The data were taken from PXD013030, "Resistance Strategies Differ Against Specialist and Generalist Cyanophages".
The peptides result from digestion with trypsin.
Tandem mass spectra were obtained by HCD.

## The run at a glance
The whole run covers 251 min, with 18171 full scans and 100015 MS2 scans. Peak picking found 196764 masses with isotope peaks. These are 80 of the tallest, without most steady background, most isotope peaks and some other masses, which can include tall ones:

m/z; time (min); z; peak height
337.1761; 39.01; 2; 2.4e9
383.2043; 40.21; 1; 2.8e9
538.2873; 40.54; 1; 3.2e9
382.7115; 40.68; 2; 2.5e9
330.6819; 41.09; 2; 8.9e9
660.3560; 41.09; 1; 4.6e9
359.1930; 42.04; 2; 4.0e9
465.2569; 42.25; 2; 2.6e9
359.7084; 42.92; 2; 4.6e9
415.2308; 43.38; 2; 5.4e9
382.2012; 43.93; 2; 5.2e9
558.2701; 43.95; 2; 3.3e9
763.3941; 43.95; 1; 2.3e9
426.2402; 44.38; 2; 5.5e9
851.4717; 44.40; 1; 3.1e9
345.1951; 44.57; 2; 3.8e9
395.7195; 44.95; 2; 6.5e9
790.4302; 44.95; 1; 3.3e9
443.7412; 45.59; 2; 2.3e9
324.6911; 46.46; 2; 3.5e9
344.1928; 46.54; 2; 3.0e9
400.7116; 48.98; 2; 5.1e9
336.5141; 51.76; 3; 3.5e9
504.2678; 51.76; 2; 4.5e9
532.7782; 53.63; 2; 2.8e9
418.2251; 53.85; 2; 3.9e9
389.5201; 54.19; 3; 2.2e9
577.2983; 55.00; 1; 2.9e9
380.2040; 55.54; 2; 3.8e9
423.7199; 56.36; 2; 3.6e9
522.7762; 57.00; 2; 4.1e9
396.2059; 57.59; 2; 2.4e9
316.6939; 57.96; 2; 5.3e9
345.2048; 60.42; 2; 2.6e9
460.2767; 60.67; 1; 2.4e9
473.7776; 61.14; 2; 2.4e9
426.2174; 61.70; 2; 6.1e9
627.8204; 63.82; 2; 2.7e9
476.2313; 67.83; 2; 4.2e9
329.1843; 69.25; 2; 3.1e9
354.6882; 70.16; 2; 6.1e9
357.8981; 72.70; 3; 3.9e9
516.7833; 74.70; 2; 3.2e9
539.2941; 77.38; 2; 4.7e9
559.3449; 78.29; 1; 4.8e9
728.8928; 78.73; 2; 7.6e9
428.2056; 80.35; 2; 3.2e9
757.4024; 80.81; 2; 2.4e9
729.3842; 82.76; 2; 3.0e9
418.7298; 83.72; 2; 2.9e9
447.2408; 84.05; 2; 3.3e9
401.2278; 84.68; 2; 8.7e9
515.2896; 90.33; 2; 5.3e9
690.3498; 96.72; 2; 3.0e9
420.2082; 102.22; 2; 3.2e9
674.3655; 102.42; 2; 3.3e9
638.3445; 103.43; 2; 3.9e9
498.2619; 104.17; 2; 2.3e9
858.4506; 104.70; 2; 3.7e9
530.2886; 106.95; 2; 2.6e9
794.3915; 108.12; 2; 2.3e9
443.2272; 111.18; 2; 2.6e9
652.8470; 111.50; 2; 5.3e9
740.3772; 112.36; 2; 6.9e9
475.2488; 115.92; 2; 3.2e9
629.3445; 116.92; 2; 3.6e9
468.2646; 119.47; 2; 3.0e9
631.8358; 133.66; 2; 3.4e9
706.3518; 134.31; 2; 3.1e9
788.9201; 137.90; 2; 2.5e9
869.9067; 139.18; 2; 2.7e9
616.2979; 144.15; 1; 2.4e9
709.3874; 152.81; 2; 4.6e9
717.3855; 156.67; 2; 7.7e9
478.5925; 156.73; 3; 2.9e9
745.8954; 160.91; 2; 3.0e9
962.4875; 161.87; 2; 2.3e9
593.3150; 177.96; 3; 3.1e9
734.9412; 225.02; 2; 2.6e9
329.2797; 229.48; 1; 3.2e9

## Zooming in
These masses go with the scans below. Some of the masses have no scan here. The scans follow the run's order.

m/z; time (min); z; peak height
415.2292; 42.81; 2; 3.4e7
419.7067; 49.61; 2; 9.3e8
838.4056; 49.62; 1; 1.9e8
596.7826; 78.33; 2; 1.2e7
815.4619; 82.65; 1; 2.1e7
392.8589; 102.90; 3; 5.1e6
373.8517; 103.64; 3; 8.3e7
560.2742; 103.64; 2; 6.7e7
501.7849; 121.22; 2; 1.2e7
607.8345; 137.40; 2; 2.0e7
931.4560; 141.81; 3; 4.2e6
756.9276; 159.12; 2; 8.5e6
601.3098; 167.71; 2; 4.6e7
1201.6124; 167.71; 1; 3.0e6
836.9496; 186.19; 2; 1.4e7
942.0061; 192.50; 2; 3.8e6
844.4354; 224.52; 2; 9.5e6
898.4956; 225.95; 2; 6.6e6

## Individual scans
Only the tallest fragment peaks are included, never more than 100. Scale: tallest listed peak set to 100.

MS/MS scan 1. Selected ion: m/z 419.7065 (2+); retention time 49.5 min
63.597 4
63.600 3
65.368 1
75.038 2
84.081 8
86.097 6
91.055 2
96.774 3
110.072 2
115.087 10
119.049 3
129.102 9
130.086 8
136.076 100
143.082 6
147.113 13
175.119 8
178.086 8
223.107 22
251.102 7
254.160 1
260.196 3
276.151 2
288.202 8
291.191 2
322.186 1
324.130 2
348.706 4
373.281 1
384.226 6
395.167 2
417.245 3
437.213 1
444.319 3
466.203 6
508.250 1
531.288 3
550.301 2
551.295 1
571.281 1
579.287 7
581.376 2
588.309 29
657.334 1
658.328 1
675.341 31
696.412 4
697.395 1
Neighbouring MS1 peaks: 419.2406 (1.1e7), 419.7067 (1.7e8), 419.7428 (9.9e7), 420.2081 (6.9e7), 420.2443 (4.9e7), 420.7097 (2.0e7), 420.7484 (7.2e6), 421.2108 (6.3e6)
Fragment matches:
* 86.097 = immonium L/I
* 136.076 = immonium Y
* 175.119 = y1
* 223.107 = a2
* 251.102 = b2
* 288.202 = y2
* 417.245 = y3
* 531.288 = y4
* 571.281 = y5-17
* 588.309 = y5
* 657.334 = y6-18
* 675.341 = y6
Match: YSGNEIR
Estimated confidence: very high
Other contenders: -

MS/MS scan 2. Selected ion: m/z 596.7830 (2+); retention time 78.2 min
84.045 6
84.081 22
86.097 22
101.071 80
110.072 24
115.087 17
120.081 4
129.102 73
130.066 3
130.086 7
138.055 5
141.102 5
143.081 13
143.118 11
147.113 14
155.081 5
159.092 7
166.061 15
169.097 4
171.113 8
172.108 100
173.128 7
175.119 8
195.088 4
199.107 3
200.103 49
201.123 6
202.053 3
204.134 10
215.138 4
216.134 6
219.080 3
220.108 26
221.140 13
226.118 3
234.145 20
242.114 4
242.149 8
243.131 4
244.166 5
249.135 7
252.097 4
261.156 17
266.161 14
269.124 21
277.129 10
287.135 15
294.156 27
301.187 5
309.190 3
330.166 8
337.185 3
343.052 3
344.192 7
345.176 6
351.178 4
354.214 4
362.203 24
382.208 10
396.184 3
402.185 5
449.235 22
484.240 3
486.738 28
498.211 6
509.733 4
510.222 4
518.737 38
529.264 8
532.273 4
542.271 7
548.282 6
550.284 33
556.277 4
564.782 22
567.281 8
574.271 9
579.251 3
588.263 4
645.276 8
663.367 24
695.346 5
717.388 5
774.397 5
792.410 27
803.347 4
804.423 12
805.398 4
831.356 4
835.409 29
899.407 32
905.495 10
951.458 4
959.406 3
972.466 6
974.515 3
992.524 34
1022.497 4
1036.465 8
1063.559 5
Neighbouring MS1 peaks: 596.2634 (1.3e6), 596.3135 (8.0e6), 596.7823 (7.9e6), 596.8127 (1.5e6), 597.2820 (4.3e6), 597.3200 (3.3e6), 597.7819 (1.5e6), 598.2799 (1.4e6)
Fragment matches:
* 84.045 = immonium Q-17
* 84.081 = immonium K-17
* 101.071 = immonium Q
* 110.072 = immonium H
* 120.081 = immonium F
* 129.102 = a1
* 130.086 = y1-17
* 147.113 = y1
* 159.092 = immonium W
* 216.134 = y2-18
* 234.145 = y2
* 266.161 = a2
* 294.156 = b2
* 344.192 = y3-18
* 345.176 = y3-17
* 351.178 = b3
* 362.203 = y3
* 486.738 = y8-64(2+)
* 498.211 = b4
* 509.733 = y8-18(2+)
* 510.222 = y8-17(2+)
* 518.737 = y8(2+)
* 548.282 = y4
* 564.782 = parent-64(2+)
* 588.263 = parent-17(2+)
* 645.276 = b5
* 695.346 = y5
* 831.356 = b6
* 835.409 = y7-64
* 899.407 = y7
* 972.466 = y8-64
* 1036.465 = y8
Match: [Carbamidomethyl]-VHGM[Oxidation]FWQSK
Estimated confidence: high
Other contenders: -

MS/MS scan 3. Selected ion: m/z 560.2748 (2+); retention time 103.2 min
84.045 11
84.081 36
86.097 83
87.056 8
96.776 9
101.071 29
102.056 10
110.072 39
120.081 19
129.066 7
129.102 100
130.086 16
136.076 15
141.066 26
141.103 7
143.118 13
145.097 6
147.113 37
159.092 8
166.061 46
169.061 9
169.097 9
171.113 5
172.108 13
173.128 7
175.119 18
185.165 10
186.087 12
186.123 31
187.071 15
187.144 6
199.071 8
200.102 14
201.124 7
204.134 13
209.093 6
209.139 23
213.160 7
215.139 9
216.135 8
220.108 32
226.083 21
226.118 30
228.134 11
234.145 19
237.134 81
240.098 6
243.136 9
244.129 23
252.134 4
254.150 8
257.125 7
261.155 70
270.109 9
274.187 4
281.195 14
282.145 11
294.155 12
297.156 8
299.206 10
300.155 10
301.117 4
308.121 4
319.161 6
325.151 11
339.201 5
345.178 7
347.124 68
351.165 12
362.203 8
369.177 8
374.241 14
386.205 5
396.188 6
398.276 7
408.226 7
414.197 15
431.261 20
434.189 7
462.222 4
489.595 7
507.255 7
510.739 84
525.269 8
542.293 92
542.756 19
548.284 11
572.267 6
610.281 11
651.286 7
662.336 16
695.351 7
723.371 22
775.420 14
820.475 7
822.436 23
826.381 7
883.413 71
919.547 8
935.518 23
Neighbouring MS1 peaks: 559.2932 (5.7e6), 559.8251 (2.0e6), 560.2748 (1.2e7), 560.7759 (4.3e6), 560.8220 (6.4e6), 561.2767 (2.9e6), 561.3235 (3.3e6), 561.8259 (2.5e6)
Against scan 2, this peptide measures about 73.02 Da lighter. The peaks in common include scan 2's y1, y2, y3, y4 and y5. Shifted by that mass: scan 2's b5 to 572.267.
Fragment matches:
* 84.045 = immonium Q-17
* 84.081 = immonium K-17
* 101.071 = immonium Q
* 110.072 = immonium H
* 120.081 = immonium F
* 129.102 = y1-18
* 130.086 = y1-17
* 147.113 = y1
* 159.092 = immonium W
* 209.139 = a2
* 216.135 = y2-18
* 234.145 = y2
* 237.134 = b2
* 294.155 = b3
* 345.178 = y3-17
* 362.203 = y3
* 510.739 = y8(2+)
* 548.284 = y4
* 572.267 = b5
* 695.351 = y5
* 883.413 = y7
Match: VHGMFWQSK
Estimated confidence: very high
Other contenders: -

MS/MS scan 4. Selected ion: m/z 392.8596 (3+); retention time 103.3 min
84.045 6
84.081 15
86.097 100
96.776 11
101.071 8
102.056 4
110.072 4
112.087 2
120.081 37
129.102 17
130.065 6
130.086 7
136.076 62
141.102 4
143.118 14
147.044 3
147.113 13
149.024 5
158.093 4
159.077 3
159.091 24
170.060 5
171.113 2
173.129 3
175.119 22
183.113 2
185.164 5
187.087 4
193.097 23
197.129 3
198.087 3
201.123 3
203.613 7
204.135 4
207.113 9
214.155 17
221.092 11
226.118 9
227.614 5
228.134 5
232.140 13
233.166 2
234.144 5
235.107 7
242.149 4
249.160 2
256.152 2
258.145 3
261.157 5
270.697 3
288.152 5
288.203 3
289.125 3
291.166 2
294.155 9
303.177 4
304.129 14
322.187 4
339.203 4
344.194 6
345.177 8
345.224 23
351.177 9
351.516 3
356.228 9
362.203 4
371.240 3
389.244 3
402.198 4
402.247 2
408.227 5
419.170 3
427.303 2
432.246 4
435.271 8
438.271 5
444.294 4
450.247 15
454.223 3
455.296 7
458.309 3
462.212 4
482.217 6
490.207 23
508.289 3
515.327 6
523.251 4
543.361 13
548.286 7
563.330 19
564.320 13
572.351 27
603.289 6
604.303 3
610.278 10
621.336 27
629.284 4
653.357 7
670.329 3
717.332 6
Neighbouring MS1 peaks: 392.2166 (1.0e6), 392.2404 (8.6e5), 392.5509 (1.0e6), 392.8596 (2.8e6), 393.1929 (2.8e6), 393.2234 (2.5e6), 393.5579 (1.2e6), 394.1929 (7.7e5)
Compared with scan 3, the neutral mass is about 57.02 Da heavier. Recurring here: that scan's y1, y2, y3 and y4. Shifted by that mass: scan 3's b2 to 294.155, b3 to 351.177, b5 to 629.284.
Fragment matches:
* 84.045 = immonium Q-17
* 84.081 = immonium K-17
* 101.071 = immonium Q
* 110.072 = immonium H
* 120.081 = immonium F
* 129.102 = a1
* 130.086 = y1-17
* 147.113 = y1
* 159.091 = immonium W
* 234.144 = y2
* 294.155 = b2
* 344.194 = y3-18
* 345.177 = y3-17
* 351.177 = b3
* 362.203 = y3
* 454.223 = a4
* 482.217 = b4
* 548.286 = y4
* 629.284 = b5
Match: [Carbamidomethyl]-VHGMFWQSK
Estimated confidence: low
Other contenders: VH[Carbamidomethyl]GMFWQSK (very low)
Localization is not certain.

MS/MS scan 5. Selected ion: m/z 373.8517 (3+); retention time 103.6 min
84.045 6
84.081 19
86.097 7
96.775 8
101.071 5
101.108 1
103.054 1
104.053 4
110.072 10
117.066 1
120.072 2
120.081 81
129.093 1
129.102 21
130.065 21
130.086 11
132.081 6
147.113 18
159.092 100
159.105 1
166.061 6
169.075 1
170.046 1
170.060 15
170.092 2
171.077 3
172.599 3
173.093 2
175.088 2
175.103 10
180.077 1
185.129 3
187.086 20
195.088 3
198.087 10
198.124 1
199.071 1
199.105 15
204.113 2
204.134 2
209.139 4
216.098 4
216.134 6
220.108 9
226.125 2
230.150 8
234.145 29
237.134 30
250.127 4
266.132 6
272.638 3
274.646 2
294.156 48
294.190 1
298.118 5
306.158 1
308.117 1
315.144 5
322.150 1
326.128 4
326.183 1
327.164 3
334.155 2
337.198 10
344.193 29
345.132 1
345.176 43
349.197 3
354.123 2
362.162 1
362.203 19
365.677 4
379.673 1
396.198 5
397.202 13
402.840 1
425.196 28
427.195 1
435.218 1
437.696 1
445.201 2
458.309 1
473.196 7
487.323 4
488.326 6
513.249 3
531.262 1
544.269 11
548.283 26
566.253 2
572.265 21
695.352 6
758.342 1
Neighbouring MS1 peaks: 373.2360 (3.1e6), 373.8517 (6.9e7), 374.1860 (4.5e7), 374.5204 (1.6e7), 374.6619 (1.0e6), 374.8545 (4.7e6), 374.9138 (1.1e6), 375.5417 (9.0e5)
Same neutral mass as scan 3, in a different charge state and at about the same time. Shared peaks include scan 3's b2, b3, b5, y1, y2, y3, y4 and y5.
Fragment matches:
* 84.045 = immonium Q-17
* 84.081 = immonium K-17
* 101.071 = immonium Q
* 101.108 = immonium K
* 104.053 = immonium M
* 110.072 = immonium H
* 120.081 = immonium F
* 129.102 = y1-18
* 130.086 = y1-17
* 147.113 = y1
* 159.092 = immonium W
* 172.599 = y3-18(2+)
* 173.093 = y3-17(2+)
* 195.088 = int. HG
* 198.087 = int. QS-18
* 209.139 = a2
* 216.098 = int. QS
* 216.134 = y2-18
* 234.145 = y2
* 237.134 = b2
* 266.132 = y4-17(2+)
* 274.646 = y4(2+)
* 294.156 = b3
* 306.158 = int. FW-28
* 315.144 = int. WQ
* 326.128 = int. HGM
* 334.155 = int. FW
* 344.193 = y3-18
* 345.176 = y3-17
* 362.203 = y3
* 379.673 = b6(2+)
* 397.202 = a4
* 425.196 = b4
* 473.196 = int. HGMF
* 544.269 = a5
* 548.283 = y4
* 572.265 = b5
* 695.352 = y5
* 758.342 = b6
Match: VHGMFWQSK
Estimated confidence: very high
Other contenders: -

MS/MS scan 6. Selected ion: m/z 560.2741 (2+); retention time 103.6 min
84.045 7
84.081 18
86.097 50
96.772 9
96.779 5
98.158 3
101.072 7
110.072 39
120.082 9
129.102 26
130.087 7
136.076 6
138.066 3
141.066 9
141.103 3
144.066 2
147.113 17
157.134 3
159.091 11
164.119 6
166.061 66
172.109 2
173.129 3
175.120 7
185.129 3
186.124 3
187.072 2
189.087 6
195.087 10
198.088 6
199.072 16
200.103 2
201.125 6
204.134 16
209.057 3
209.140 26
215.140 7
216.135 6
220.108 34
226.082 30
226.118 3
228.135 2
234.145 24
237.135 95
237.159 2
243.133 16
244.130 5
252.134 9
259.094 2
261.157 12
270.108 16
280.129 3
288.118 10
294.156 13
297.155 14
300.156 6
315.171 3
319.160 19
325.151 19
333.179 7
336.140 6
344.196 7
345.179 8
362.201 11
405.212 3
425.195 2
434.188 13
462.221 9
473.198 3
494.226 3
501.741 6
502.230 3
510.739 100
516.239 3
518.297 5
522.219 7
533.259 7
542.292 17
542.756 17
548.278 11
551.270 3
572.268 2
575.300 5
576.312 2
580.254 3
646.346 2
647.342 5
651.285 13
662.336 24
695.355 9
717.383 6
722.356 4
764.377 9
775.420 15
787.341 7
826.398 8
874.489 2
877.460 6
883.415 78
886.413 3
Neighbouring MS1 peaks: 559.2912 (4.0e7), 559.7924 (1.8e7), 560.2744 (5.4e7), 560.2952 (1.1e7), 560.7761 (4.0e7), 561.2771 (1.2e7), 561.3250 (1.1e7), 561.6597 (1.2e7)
Same neutral mass as scan 5, at another charge and at about the same time. Shared peaks include scan 5's b3, b4, b5, y1, y2, y3, y4 and y5.
Fragment matches:
* 84.045 = immonium Q-17
* 84.081 = immonium K-17
* 101.072 = immonium Q
* 110.072 = immonium H
* 120.082 = immonium F
* 129.102 = y1-18
* 130.087 = y1-17
* 147.113 = y1
* 159.091 = immonium W
* 195.087 = int. HG
* 209.140 = a2
* 216.135 = y2-18
* 234.145 = y2
* 237.135 = b2
* 294.156 = b3
* 336.140 = int. GMF
* 344.196 = y3-18
* 345.179 = y3-17
* 362.201 = y3
* 425.195 = b4
* 473.198 = int. HGMF
* 501.741 = y8-18(2+)
* 502.230 = y8-17(2+)
* 510.739 = y8(2+)
* 522.219 = int. GMFW
* 548.278 = y4
* 551.270 = parent-18(2+)
* 572.268 = b5
* 695.355 = y5
* 826.398 = y6
* 883.415 = y7
* 886.413 = b7
Match: VHGMFWQSK
Estimated confidence: very high
Other contenders: -

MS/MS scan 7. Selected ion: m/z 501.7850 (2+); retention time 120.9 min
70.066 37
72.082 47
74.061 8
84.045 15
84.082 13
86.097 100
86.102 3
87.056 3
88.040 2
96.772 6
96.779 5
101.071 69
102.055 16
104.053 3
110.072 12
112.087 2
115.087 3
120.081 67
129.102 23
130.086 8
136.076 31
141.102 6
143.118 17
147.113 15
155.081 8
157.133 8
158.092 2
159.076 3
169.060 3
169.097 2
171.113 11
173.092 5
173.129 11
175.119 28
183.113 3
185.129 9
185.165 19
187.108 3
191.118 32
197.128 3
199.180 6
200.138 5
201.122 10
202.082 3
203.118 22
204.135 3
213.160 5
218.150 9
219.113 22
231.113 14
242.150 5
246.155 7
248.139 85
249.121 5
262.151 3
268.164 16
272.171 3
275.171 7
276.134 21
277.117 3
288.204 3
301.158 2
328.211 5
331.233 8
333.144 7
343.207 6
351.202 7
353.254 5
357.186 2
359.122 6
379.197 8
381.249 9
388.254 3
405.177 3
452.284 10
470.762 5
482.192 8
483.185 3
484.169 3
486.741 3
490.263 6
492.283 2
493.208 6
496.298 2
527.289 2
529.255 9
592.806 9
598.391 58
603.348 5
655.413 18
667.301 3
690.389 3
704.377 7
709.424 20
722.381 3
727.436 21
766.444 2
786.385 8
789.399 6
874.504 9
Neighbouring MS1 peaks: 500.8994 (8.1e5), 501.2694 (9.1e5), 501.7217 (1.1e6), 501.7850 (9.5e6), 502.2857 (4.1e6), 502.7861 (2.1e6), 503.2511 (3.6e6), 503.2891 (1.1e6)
Fragment matches:
* 70.066 = immonium P
* 84.045 = immonium E-18
* 84.082 = immonium K-17
* 86.097 = immonium L/I
* 101.071 = a1
* 102.055 = immonium E
* 120.081 = immonium F
* 129.102 = y1-18
* 130.086 = y1-17
* 143.118 = int. GL-28
* 147.113 = y1
* 155.081 = int. PG
* 157.133 = int. LA-28
* 171.113 = int. GL
* 185.129 = int. LA
* 200.138 = y2-18
* 201.122 = y2-17
* 218.150 = y2
* 248.139 = a2
* 249.121 = int. FE-28
* 268.164 = int. PGL
* 276.134 = b2
* 277.117 = int. FE
* 331.233 = y3
* 381.249 = int. PGLL
* 405.177 = b3
* 452.284 = int. PGLLA
* 598.391 = y6
* 709.424 = y7-18
* 727.436 = y7
* 874.504 = y8
Match: [Carbamidomethyl]-AFEPGLLAK
Estimated confidence: high
Other contenders: -

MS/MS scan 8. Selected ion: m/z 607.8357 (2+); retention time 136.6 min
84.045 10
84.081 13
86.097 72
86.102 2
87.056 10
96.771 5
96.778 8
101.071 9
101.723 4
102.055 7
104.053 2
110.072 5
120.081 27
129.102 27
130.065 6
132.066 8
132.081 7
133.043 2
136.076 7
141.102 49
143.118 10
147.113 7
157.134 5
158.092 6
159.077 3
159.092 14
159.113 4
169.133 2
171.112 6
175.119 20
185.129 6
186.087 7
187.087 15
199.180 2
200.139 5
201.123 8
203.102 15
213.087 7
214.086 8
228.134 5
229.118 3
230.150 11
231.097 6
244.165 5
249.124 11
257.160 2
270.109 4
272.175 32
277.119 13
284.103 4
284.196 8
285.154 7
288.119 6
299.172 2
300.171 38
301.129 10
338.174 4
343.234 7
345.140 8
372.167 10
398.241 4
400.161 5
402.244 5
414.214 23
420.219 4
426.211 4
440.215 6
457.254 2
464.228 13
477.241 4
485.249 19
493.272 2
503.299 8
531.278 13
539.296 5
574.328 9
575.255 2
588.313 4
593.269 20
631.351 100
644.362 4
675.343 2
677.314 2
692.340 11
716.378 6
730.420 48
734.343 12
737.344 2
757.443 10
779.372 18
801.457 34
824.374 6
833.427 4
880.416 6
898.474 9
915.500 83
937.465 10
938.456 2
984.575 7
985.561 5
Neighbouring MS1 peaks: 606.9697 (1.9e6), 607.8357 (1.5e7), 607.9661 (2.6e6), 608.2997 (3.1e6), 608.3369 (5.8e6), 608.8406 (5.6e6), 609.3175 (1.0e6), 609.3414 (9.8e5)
Fragment matches:
* 86.097 = immonium L/I
* 87.056 = immonium N
* 143.118 = int. AV-28
* 158.092 = y1-17
* 159.092 = immonium W
* 171.112 = int. AV
* 175.119 = y1
* 186.087 = int. NA
* 200.139 = int. LN-28
* 228.134 = int. LN
* 272.175 = a2
* 285.154 = int. NAV
* 299.172 = int. AVGA
* 300.171 = b2
* 301.129 = int. WN
* 372.167 = int. WNA
* 402.244 = y3
* 414.214 = b3
* 457.254 = a4
* 485.249 = b4
* 503.299 = y4
* 574.328 = y5
* 631.351 = y6
* 730.420 = y7
* 801.457 = y8
* 898.474 = y9-17
* 915.500 = y9
Match: LWNAVGATLNR
Estimated confidence: very high
Other contenders: -
Probably mixed in: TKLPDLNC[Carbamidomethyl]TSVESAMR/3 at m/z 607.97, with b2 230.150, b3 343.234, y4 464.228, y5 593.269, y6 692.340, y7 779.372, y8 880.416

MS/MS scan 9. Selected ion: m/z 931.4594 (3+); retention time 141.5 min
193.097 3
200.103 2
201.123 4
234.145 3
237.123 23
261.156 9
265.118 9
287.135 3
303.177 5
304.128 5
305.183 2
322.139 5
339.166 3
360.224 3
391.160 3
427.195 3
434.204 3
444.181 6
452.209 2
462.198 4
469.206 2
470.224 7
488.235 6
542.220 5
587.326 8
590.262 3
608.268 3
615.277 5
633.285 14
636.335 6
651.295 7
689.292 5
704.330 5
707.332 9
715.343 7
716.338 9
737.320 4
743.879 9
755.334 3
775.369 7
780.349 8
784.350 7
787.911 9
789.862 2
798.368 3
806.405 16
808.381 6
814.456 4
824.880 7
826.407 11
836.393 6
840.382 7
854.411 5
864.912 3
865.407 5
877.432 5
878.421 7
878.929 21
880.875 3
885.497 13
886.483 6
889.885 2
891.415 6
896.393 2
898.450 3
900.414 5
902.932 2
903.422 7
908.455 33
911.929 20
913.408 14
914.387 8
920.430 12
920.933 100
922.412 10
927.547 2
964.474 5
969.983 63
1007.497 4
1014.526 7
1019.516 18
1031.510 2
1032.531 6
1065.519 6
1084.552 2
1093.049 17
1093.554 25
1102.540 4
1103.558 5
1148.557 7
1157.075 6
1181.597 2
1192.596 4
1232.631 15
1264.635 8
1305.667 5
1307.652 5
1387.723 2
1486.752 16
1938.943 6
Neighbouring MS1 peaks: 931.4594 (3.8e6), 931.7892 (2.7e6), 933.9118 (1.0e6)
Fragment matches:
* 234.145 = y2
* 237.123 = a2
* 265.118 = b2
* 287.135 = int. SAQ
* 304.128 = b3-18
* 305.183 = y3
* 322.139 = b3
* 391.160 = b4-18
* 434.204 = int. SAQF
* 462.198 = b5-18
* 590.262 = b6-18
* 608.268 = b6
* 636.335 = y6
* 707.332 = int. PITEEH
* 737.320 = b7-18
* 755.334 = b7
* 826.407 = a8
* 836.393 = b8-18
* 854.411 = b8
* 864.912 = y16(2+)
* 865.407 = y16(2+) isotope
* 891.415 = y9-17
* 908.455 = y9
* 969.983 = y18(2+)
* 1019.516 = y19(2+)
* 1093.049 = y20(2+)
* 1093.554 = y20(2+) isotope
* 1148.557 = b11-17
* 1157.075 = y21(2+)
* 1192.596 = y22(2+)
* 1232.631 = y12
* 1264.635 = y24(2+)
* 1938.943 = y18
Match: TYGSAQFVPITEEHPQVGQSPYAASK
Estimated confidence: very high
Other contenders: -

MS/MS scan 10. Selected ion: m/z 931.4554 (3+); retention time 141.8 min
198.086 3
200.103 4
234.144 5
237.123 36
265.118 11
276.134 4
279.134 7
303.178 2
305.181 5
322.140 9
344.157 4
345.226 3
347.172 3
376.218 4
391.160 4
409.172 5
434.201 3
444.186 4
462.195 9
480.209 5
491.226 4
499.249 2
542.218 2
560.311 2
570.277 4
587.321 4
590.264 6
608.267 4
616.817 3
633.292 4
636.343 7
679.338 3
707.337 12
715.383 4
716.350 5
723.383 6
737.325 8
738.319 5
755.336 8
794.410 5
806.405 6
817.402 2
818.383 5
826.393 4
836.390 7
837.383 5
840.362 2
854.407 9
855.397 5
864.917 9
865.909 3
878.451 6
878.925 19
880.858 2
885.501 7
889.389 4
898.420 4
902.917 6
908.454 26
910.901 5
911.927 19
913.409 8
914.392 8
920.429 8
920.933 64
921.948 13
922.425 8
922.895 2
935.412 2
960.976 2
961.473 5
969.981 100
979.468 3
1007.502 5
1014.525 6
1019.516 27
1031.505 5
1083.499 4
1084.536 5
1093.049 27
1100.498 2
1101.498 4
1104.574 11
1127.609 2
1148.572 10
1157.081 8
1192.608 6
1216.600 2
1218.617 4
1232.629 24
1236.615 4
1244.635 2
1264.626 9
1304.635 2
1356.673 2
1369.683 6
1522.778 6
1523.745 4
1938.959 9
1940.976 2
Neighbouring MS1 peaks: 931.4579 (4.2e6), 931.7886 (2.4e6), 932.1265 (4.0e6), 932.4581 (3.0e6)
The same precursor as scan 9 and at about the same time. The peaks in common include scan 9's y16(2+), y18, y18(2+), y19(2+), y20(2+), y21(2+), y22(2+) and y24(2+).
Fragment matches:
* 200.103 = int. AQ
* 234.144 = y2
* 237.123 = a2
* 265.118 = b2
* 276.134 = int. QF
* 305.181 = y3
* 322.140 = b3
* 344.157 = int. GSAQ
* 347.172 = int. AQF
* 376.218 = y4
* 391.160 = b4-18
* 409.172 = b4
* 434.201 = int. SAQF
* 462.195 = b5-18
* 480.209 = b5
* 570.277 = int. PITEE
* 608.267 = b6
* 616.817 = y12(2+)
* 707.337 = int. PITEEH
* 737.325 = b7-18
* 755.336 = b7
* 836.390 = b8-18
* 837.383 = b8-17
* 854.407 = b8
* 864.917 = y16(2+)
* 908.454 = y9
* 960.976 = y18-18(2+)
* 961.473 = y18-17(2+)
* 969.981 = y18(2+)
* 1019.516 = y19(2+)
* 1084.536 = y20-17(2+)
* 1093.049 = y20(2+)
* 1148.572 = b11-17
* 1157.081 = y21(2+)
* 1192.608 = y22(2+)
* 1232.629 = y12
* 1264.626 = y24(2+)
* 1369.683 = y13
* 1938.959 = y18
Match: TYGSAQFVPITEEHPQVGQSPYAASK
Estimated confidence: very high
Other contenders: -

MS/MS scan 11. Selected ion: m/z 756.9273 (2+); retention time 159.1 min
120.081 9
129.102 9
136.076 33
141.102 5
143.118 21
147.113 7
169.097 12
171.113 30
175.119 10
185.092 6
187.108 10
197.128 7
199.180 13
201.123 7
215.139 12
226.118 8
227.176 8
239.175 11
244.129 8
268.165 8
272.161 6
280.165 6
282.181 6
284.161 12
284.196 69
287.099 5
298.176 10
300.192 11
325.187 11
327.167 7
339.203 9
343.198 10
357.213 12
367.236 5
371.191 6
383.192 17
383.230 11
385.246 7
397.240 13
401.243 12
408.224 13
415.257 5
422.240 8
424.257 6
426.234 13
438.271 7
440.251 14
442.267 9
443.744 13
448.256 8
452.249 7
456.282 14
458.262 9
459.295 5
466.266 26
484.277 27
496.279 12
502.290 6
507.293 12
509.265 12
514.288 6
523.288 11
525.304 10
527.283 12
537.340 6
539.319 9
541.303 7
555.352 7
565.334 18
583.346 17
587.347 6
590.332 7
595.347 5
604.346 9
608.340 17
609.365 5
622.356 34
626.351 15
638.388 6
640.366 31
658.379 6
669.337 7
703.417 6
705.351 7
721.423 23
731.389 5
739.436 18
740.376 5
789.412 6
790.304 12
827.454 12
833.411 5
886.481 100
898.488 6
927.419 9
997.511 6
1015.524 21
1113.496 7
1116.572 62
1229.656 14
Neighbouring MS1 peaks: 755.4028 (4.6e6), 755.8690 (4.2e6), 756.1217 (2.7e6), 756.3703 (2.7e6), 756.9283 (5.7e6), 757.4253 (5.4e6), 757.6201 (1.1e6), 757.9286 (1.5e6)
Fragment matches:
* 129.102 = y1-18
* 143.118 = a2
* 147.113 = y1
* 171.113 = b2
* 201.123 = y2-17
* 284.196 = b3
* 442.267 = y4-17
* 443.744 = y8(2+)
* 459.295 = y4
* 587.347 = y5
* 609.365 = b6-18
* 669.337 = int. PAMQQL
* 886.481 = y8
* 997.511 = y9-18
* 1015.524 = y9
* 1116.572 = y10
* 1229.656 = y11
Match: GILITEPAMQQLAK
Estimated confidence: very high
Other contenders: -

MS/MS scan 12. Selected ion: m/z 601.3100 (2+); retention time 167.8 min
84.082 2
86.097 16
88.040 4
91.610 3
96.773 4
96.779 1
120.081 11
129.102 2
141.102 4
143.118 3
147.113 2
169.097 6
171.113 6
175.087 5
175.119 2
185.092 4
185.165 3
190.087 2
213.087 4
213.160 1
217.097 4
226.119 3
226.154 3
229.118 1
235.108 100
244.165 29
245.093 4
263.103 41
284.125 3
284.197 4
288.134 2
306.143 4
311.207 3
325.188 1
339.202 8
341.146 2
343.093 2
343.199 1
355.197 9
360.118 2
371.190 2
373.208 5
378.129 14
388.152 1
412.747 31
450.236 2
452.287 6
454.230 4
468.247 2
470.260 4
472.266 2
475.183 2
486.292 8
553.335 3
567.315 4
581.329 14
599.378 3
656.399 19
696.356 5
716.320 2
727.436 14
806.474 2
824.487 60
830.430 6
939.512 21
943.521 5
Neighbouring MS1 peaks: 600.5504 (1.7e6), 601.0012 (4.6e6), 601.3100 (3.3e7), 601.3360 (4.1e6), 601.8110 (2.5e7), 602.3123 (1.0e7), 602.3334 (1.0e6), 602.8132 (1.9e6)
Fragment matches:
* 84.082 = immonium K-17
* 86.097 = immonium L/I
* 88.040 = a1
* 120.081 = immonium F
* 129.102 = y1-18
* 141.102 = int. PA-28
* 143.118 = int. GL-28
* 147.113 = y1
* 169.097 = int. PA
* 171.113 = int. GL
* 185.092 = int. DP-28
* 213.087 = int. DP
* 226.119 = int. PAG
* 226.154 = y2-18
* 235.108 = a2
* 244.165 = y2
* 245.093 = b2-18
* 263.103 = b2
* 284.125 = int. DPA
* 284.197 = int. GLI
* 339.202 = int. PAGL
* 341.146 = int. DPAG
* 355.197 = y3-18
* 360.118 = b3-18
* 373.208 = y3
* 378.129 = b3
* 412.747 = y8(2+)
* 452.287 = int. PAGLI
* 470.260 = y9(2+)
* 475.183 = b4
* 486.292 = y4
* 581.329 = int. PAGLIE
* 599.378 = y5
* 656.399 = y6
* 716.320 = b7
* 727.436 = y7
* 806.474 = y8-18
* 824.487 = y8
* 939.512 = y9
Match: DFDPAGLIEPK
Estimated confidence: very high
Other contenders: -

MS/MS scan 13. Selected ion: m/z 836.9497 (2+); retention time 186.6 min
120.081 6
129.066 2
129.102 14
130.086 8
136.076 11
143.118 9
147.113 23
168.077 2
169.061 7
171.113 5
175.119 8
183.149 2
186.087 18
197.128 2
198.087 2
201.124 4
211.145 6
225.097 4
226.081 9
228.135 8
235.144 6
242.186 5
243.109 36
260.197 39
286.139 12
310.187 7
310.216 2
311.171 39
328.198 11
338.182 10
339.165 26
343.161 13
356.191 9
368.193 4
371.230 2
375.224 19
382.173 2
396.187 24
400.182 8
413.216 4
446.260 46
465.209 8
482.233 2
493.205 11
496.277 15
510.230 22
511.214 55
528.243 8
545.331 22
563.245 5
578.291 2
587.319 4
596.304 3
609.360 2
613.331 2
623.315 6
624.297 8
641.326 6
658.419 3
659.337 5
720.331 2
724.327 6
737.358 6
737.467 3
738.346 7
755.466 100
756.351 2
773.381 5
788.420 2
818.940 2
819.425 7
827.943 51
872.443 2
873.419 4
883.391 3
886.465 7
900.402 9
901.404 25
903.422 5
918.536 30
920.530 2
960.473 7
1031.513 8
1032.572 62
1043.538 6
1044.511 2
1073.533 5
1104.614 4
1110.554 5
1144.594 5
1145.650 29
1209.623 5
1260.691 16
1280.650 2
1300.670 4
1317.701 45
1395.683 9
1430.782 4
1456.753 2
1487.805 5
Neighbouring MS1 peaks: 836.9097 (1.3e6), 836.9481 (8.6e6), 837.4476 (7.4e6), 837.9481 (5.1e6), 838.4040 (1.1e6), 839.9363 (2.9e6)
Fragment matches:
* 129.102 = y1-18
* 130.086 = y1-17
* 136.076 = immonium Y
* 143.118 = int. GL-28
* 147.113 = y1
* 168.077 = b2-18
* 169.061 = b2-17
* 171.113 = int. GL
* 183.149 = int. PL-28
* 186.087 = b2
* 211.145 = int. PL
* 225.097 = b3-18
* 226.081 = b3-17
* 228.135 = int. IN
* 242.186 = y2-18
* 243.109 = b3
* 260.197 = y2
* 286.139 = int. LGD
* 328.198 = a4
* 338.182 = b4-18
* 339.165 = b4-17
* 343.161 = int. DIN
* 356.191 = b4
* 375.224 = y3
* 396.187 = b5-17
* 400.182 = int. GDIN
* 413.216 = b5
* 446.260 = y4
* 496.277 = int. PLVAD
* 510.230 = b6-18
* 511.214 = b6-17
* 528.243 = b6
* 545.331 = y5
* 609.360 = int. PLVADL
* 613.331 = a7
* 623.315 = b7-18
* 624.297 = b7-17
* 641.326 = b7
* 658.419 = y6
* 737.358 = b8-18
* 737.467 = y7-18
* 738.346 = b8-17
* 755.466 = y7
* 827.943 = parent-18(2+)
* 901.404 = b9-17
* 918.536 = y8
* 1032.572 = y9
* 1110.554 = b11-18
* 1145.650 = y10
* 1209.623 = b12-18
* 1260.691 = y11
* 1280.650 = b13-18
* 1300.670 = y12-17
* 1317.701 = y12
* 1395.683 = b14-18
* 1430.782 = y13
* 1487.805 = y14
Match: QGGLGDINYPLVADLK
Estimated confidence: very high
Other contenders: -

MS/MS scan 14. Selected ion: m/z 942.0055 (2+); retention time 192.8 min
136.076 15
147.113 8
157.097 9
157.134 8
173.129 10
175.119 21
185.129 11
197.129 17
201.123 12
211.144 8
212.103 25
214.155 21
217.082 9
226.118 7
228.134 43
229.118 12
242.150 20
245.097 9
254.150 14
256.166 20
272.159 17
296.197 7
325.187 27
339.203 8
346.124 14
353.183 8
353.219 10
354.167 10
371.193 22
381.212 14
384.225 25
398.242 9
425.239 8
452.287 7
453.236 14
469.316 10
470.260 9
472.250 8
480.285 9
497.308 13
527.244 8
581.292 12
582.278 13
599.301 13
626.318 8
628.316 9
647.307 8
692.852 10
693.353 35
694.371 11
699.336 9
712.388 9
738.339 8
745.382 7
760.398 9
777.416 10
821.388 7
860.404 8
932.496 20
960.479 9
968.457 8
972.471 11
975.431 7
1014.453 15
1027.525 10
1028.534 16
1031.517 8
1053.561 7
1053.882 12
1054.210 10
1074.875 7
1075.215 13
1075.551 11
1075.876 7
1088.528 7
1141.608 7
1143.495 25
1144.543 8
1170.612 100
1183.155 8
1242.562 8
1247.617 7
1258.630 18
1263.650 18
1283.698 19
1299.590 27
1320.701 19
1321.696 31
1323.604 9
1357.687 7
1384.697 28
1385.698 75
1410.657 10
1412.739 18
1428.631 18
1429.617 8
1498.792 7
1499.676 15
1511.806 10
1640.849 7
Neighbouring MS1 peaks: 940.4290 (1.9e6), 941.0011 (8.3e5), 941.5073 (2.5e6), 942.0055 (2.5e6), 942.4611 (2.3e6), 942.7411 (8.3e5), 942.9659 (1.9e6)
Fragment matches:
* 136.076 = immonium Y
* 147.113 = y1
* 157.097 = b2
* 256.166 = b3
* 384.225 = b4
* 469.316 = a5
* 480.285 = b5-17
* 497.308 = b5
* 628.316 = y5
* 692.852 = y13(2+)
* 693.353 = y13(2+) isotope
* 932.496 = parent-17(2+)
* 1027.525 = y10
* 1028.534 = y10 isotope
* 1320.701 = y13-64
* 1321.696 = y13-64 isotope
* 1384.697 = y13
* 1385.698 = y13 isotope
Match: GVVQIPM[Oxidation]IGGTIAFGYNK via the M+2 peak
Estimated confidence: moderate
Other contenders: -

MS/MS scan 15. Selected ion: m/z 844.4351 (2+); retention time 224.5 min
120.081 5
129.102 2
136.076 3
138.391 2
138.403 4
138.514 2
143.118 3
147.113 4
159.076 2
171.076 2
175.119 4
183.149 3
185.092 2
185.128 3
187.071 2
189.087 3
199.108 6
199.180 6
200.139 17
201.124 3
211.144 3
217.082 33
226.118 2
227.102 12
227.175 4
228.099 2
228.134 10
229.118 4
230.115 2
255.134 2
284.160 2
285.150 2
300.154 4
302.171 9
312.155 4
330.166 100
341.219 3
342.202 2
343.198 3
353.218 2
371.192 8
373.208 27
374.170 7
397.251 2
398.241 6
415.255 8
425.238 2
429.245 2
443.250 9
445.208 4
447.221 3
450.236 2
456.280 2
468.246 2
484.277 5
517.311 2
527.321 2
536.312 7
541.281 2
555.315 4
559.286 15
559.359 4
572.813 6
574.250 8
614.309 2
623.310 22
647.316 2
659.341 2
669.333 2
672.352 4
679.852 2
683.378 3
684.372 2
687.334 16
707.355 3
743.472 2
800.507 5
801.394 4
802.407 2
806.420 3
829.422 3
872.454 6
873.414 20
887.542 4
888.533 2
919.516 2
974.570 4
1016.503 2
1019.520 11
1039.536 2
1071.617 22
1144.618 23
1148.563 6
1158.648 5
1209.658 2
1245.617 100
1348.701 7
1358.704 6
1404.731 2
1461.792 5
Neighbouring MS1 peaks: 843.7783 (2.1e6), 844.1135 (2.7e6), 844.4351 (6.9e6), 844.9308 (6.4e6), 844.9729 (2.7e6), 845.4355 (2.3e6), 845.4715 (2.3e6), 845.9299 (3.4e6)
Fragment matches:
* 120.081 = immonium F
* 129.102 = y1-18
* 147.113 = y1
* 183.149 = int. LP-28
* 189.087 = a2
* 199.108 = int. PE-28
* 199.180 = int. LL-28
* 201.124 = int. DL-28
* 211.144 = int. LP
* 217.082 = b2
* 227.102 = int. PE
* 227.175 = int. LL
* 229.118 = int. DL
* 302.171 = a3
* 312.155 = b3-18
* 330.166 = b3
* 342.202 = int. DLL
* 373.208 = y3
* 374.170 = int. PEF
* 415.255 = a4
* 425.238 = b4-18
* 443.250 = b4
* 445.208 = int. PEFA
* 541.281 = y4-18
* 559.286 = y4
* 574.250 = int. PEFAE
* 614.309 = y10-18(2+)
* 623.310 = y10(2+)
* 679.852 = y11(2+)
* 687.334 = int. PEFAEL
* 872.454 = y7
* 1016.503 = b9
* 1019.520 = y8
* 1148.563 = y9
* 1245.617 = y10
* 1358.704 = y11
Match: TDLLPEFAELWPEK
Estimated confidence: very high
Other contenders: -

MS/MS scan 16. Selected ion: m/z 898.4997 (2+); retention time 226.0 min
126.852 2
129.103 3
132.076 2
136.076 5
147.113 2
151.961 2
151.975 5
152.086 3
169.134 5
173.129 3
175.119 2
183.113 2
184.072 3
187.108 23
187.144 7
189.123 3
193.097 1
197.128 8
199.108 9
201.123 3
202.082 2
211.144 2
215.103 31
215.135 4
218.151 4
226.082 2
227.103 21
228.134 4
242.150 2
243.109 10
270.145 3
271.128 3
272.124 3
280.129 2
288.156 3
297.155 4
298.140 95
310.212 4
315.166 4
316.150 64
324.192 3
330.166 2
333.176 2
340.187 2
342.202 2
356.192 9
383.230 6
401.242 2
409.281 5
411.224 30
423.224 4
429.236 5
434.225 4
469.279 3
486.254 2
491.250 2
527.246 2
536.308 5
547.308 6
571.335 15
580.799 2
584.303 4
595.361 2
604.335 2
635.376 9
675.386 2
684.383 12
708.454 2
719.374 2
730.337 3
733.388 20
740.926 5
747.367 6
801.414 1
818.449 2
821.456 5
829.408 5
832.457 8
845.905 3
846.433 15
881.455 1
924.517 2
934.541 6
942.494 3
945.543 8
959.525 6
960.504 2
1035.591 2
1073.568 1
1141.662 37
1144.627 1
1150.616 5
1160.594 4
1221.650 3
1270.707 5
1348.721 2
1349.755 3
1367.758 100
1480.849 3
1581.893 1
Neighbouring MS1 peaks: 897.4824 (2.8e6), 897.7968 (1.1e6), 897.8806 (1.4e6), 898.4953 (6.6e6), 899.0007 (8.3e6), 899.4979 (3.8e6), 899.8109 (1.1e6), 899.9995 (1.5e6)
Fragment matches:
* 129.103 = y1-18
* 147.113 = y1
* 169.134 = int. PV-28
* 187.108 = a2
* 197.128 = int. PV
* 199.108 = int. PE-28
* 201.123 = y2-17
* 211.144 = int. LP
* 215.103 = b2
* 218.151 = y2
* 227.103 = int. PE
* 288.156 = a3
* 298.140 = b3-18
* 310.212 = int. PVL
* 315.166 = y3-18
* 316.150 = b3
* 330.166 = int. LTD
* 333.176 = y3
* 340.187 = int. LPE
* 401.242 = a4
* 409.281 = int. PVLV
* 411.224 = b4-18
* 423.224 = int. PEPV
* 429.236 = b4
* 434.225 = y4
* 536.308 = int. PEPVL
* 547.308 = y5
* 571.335 = y10(2+)
* 595.361 = int. PVLVW
* 635.376 = int. PEPVLV
* 684.383 = y12(2+)
* 733.388 = y6
* 740.926 = y13(2+)
* 832.457 = y7
* 945.543 = y8
* 1141.662 = y10
* 1270.707 = y11
* 1349.755 = y12-18
* 1367.758 = y12
* 1480.849 = y13
* 1581.893 = y14
Match: DVTLPEPVLVWLTDAK
Estimated confidence: very high
Other contenders: -

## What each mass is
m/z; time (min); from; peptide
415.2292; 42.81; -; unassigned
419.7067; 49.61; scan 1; YSGNEIR
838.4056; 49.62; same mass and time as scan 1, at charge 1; YSGNEIR
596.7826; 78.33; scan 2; [Carbamidomethyl]-VHGM[Oxidation]FWQSK
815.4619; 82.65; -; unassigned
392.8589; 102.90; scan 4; [Carbamidomethyl]-VHGMFWQSK (uncertain)
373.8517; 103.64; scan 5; VHGMFWQSK
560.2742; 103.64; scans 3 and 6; VHGMFWQSK
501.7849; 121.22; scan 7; [Carbamidomethyl]-AFEPGLLAK
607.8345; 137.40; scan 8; LWNAVGATLNR
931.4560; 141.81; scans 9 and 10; TYGSAQFVPITEEHPQVGQSPYAASK
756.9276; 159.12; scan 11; GILITEPAMQQLAK
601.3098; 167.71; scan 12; DFDPAGLIEPK
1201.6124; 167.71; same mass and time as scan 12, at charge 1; DFDPAGLIEPK
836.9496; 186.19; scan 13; QGGLGDINYPLVADLK
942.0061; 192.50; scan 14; GVVQIPM[Oxidation]IGGTIAFGYNK via the M+2 peak (uncertain)
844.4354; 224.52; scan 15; TDLLPEFAELWPEK
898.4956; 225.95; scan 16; DVTLPEPVLVWLTDAK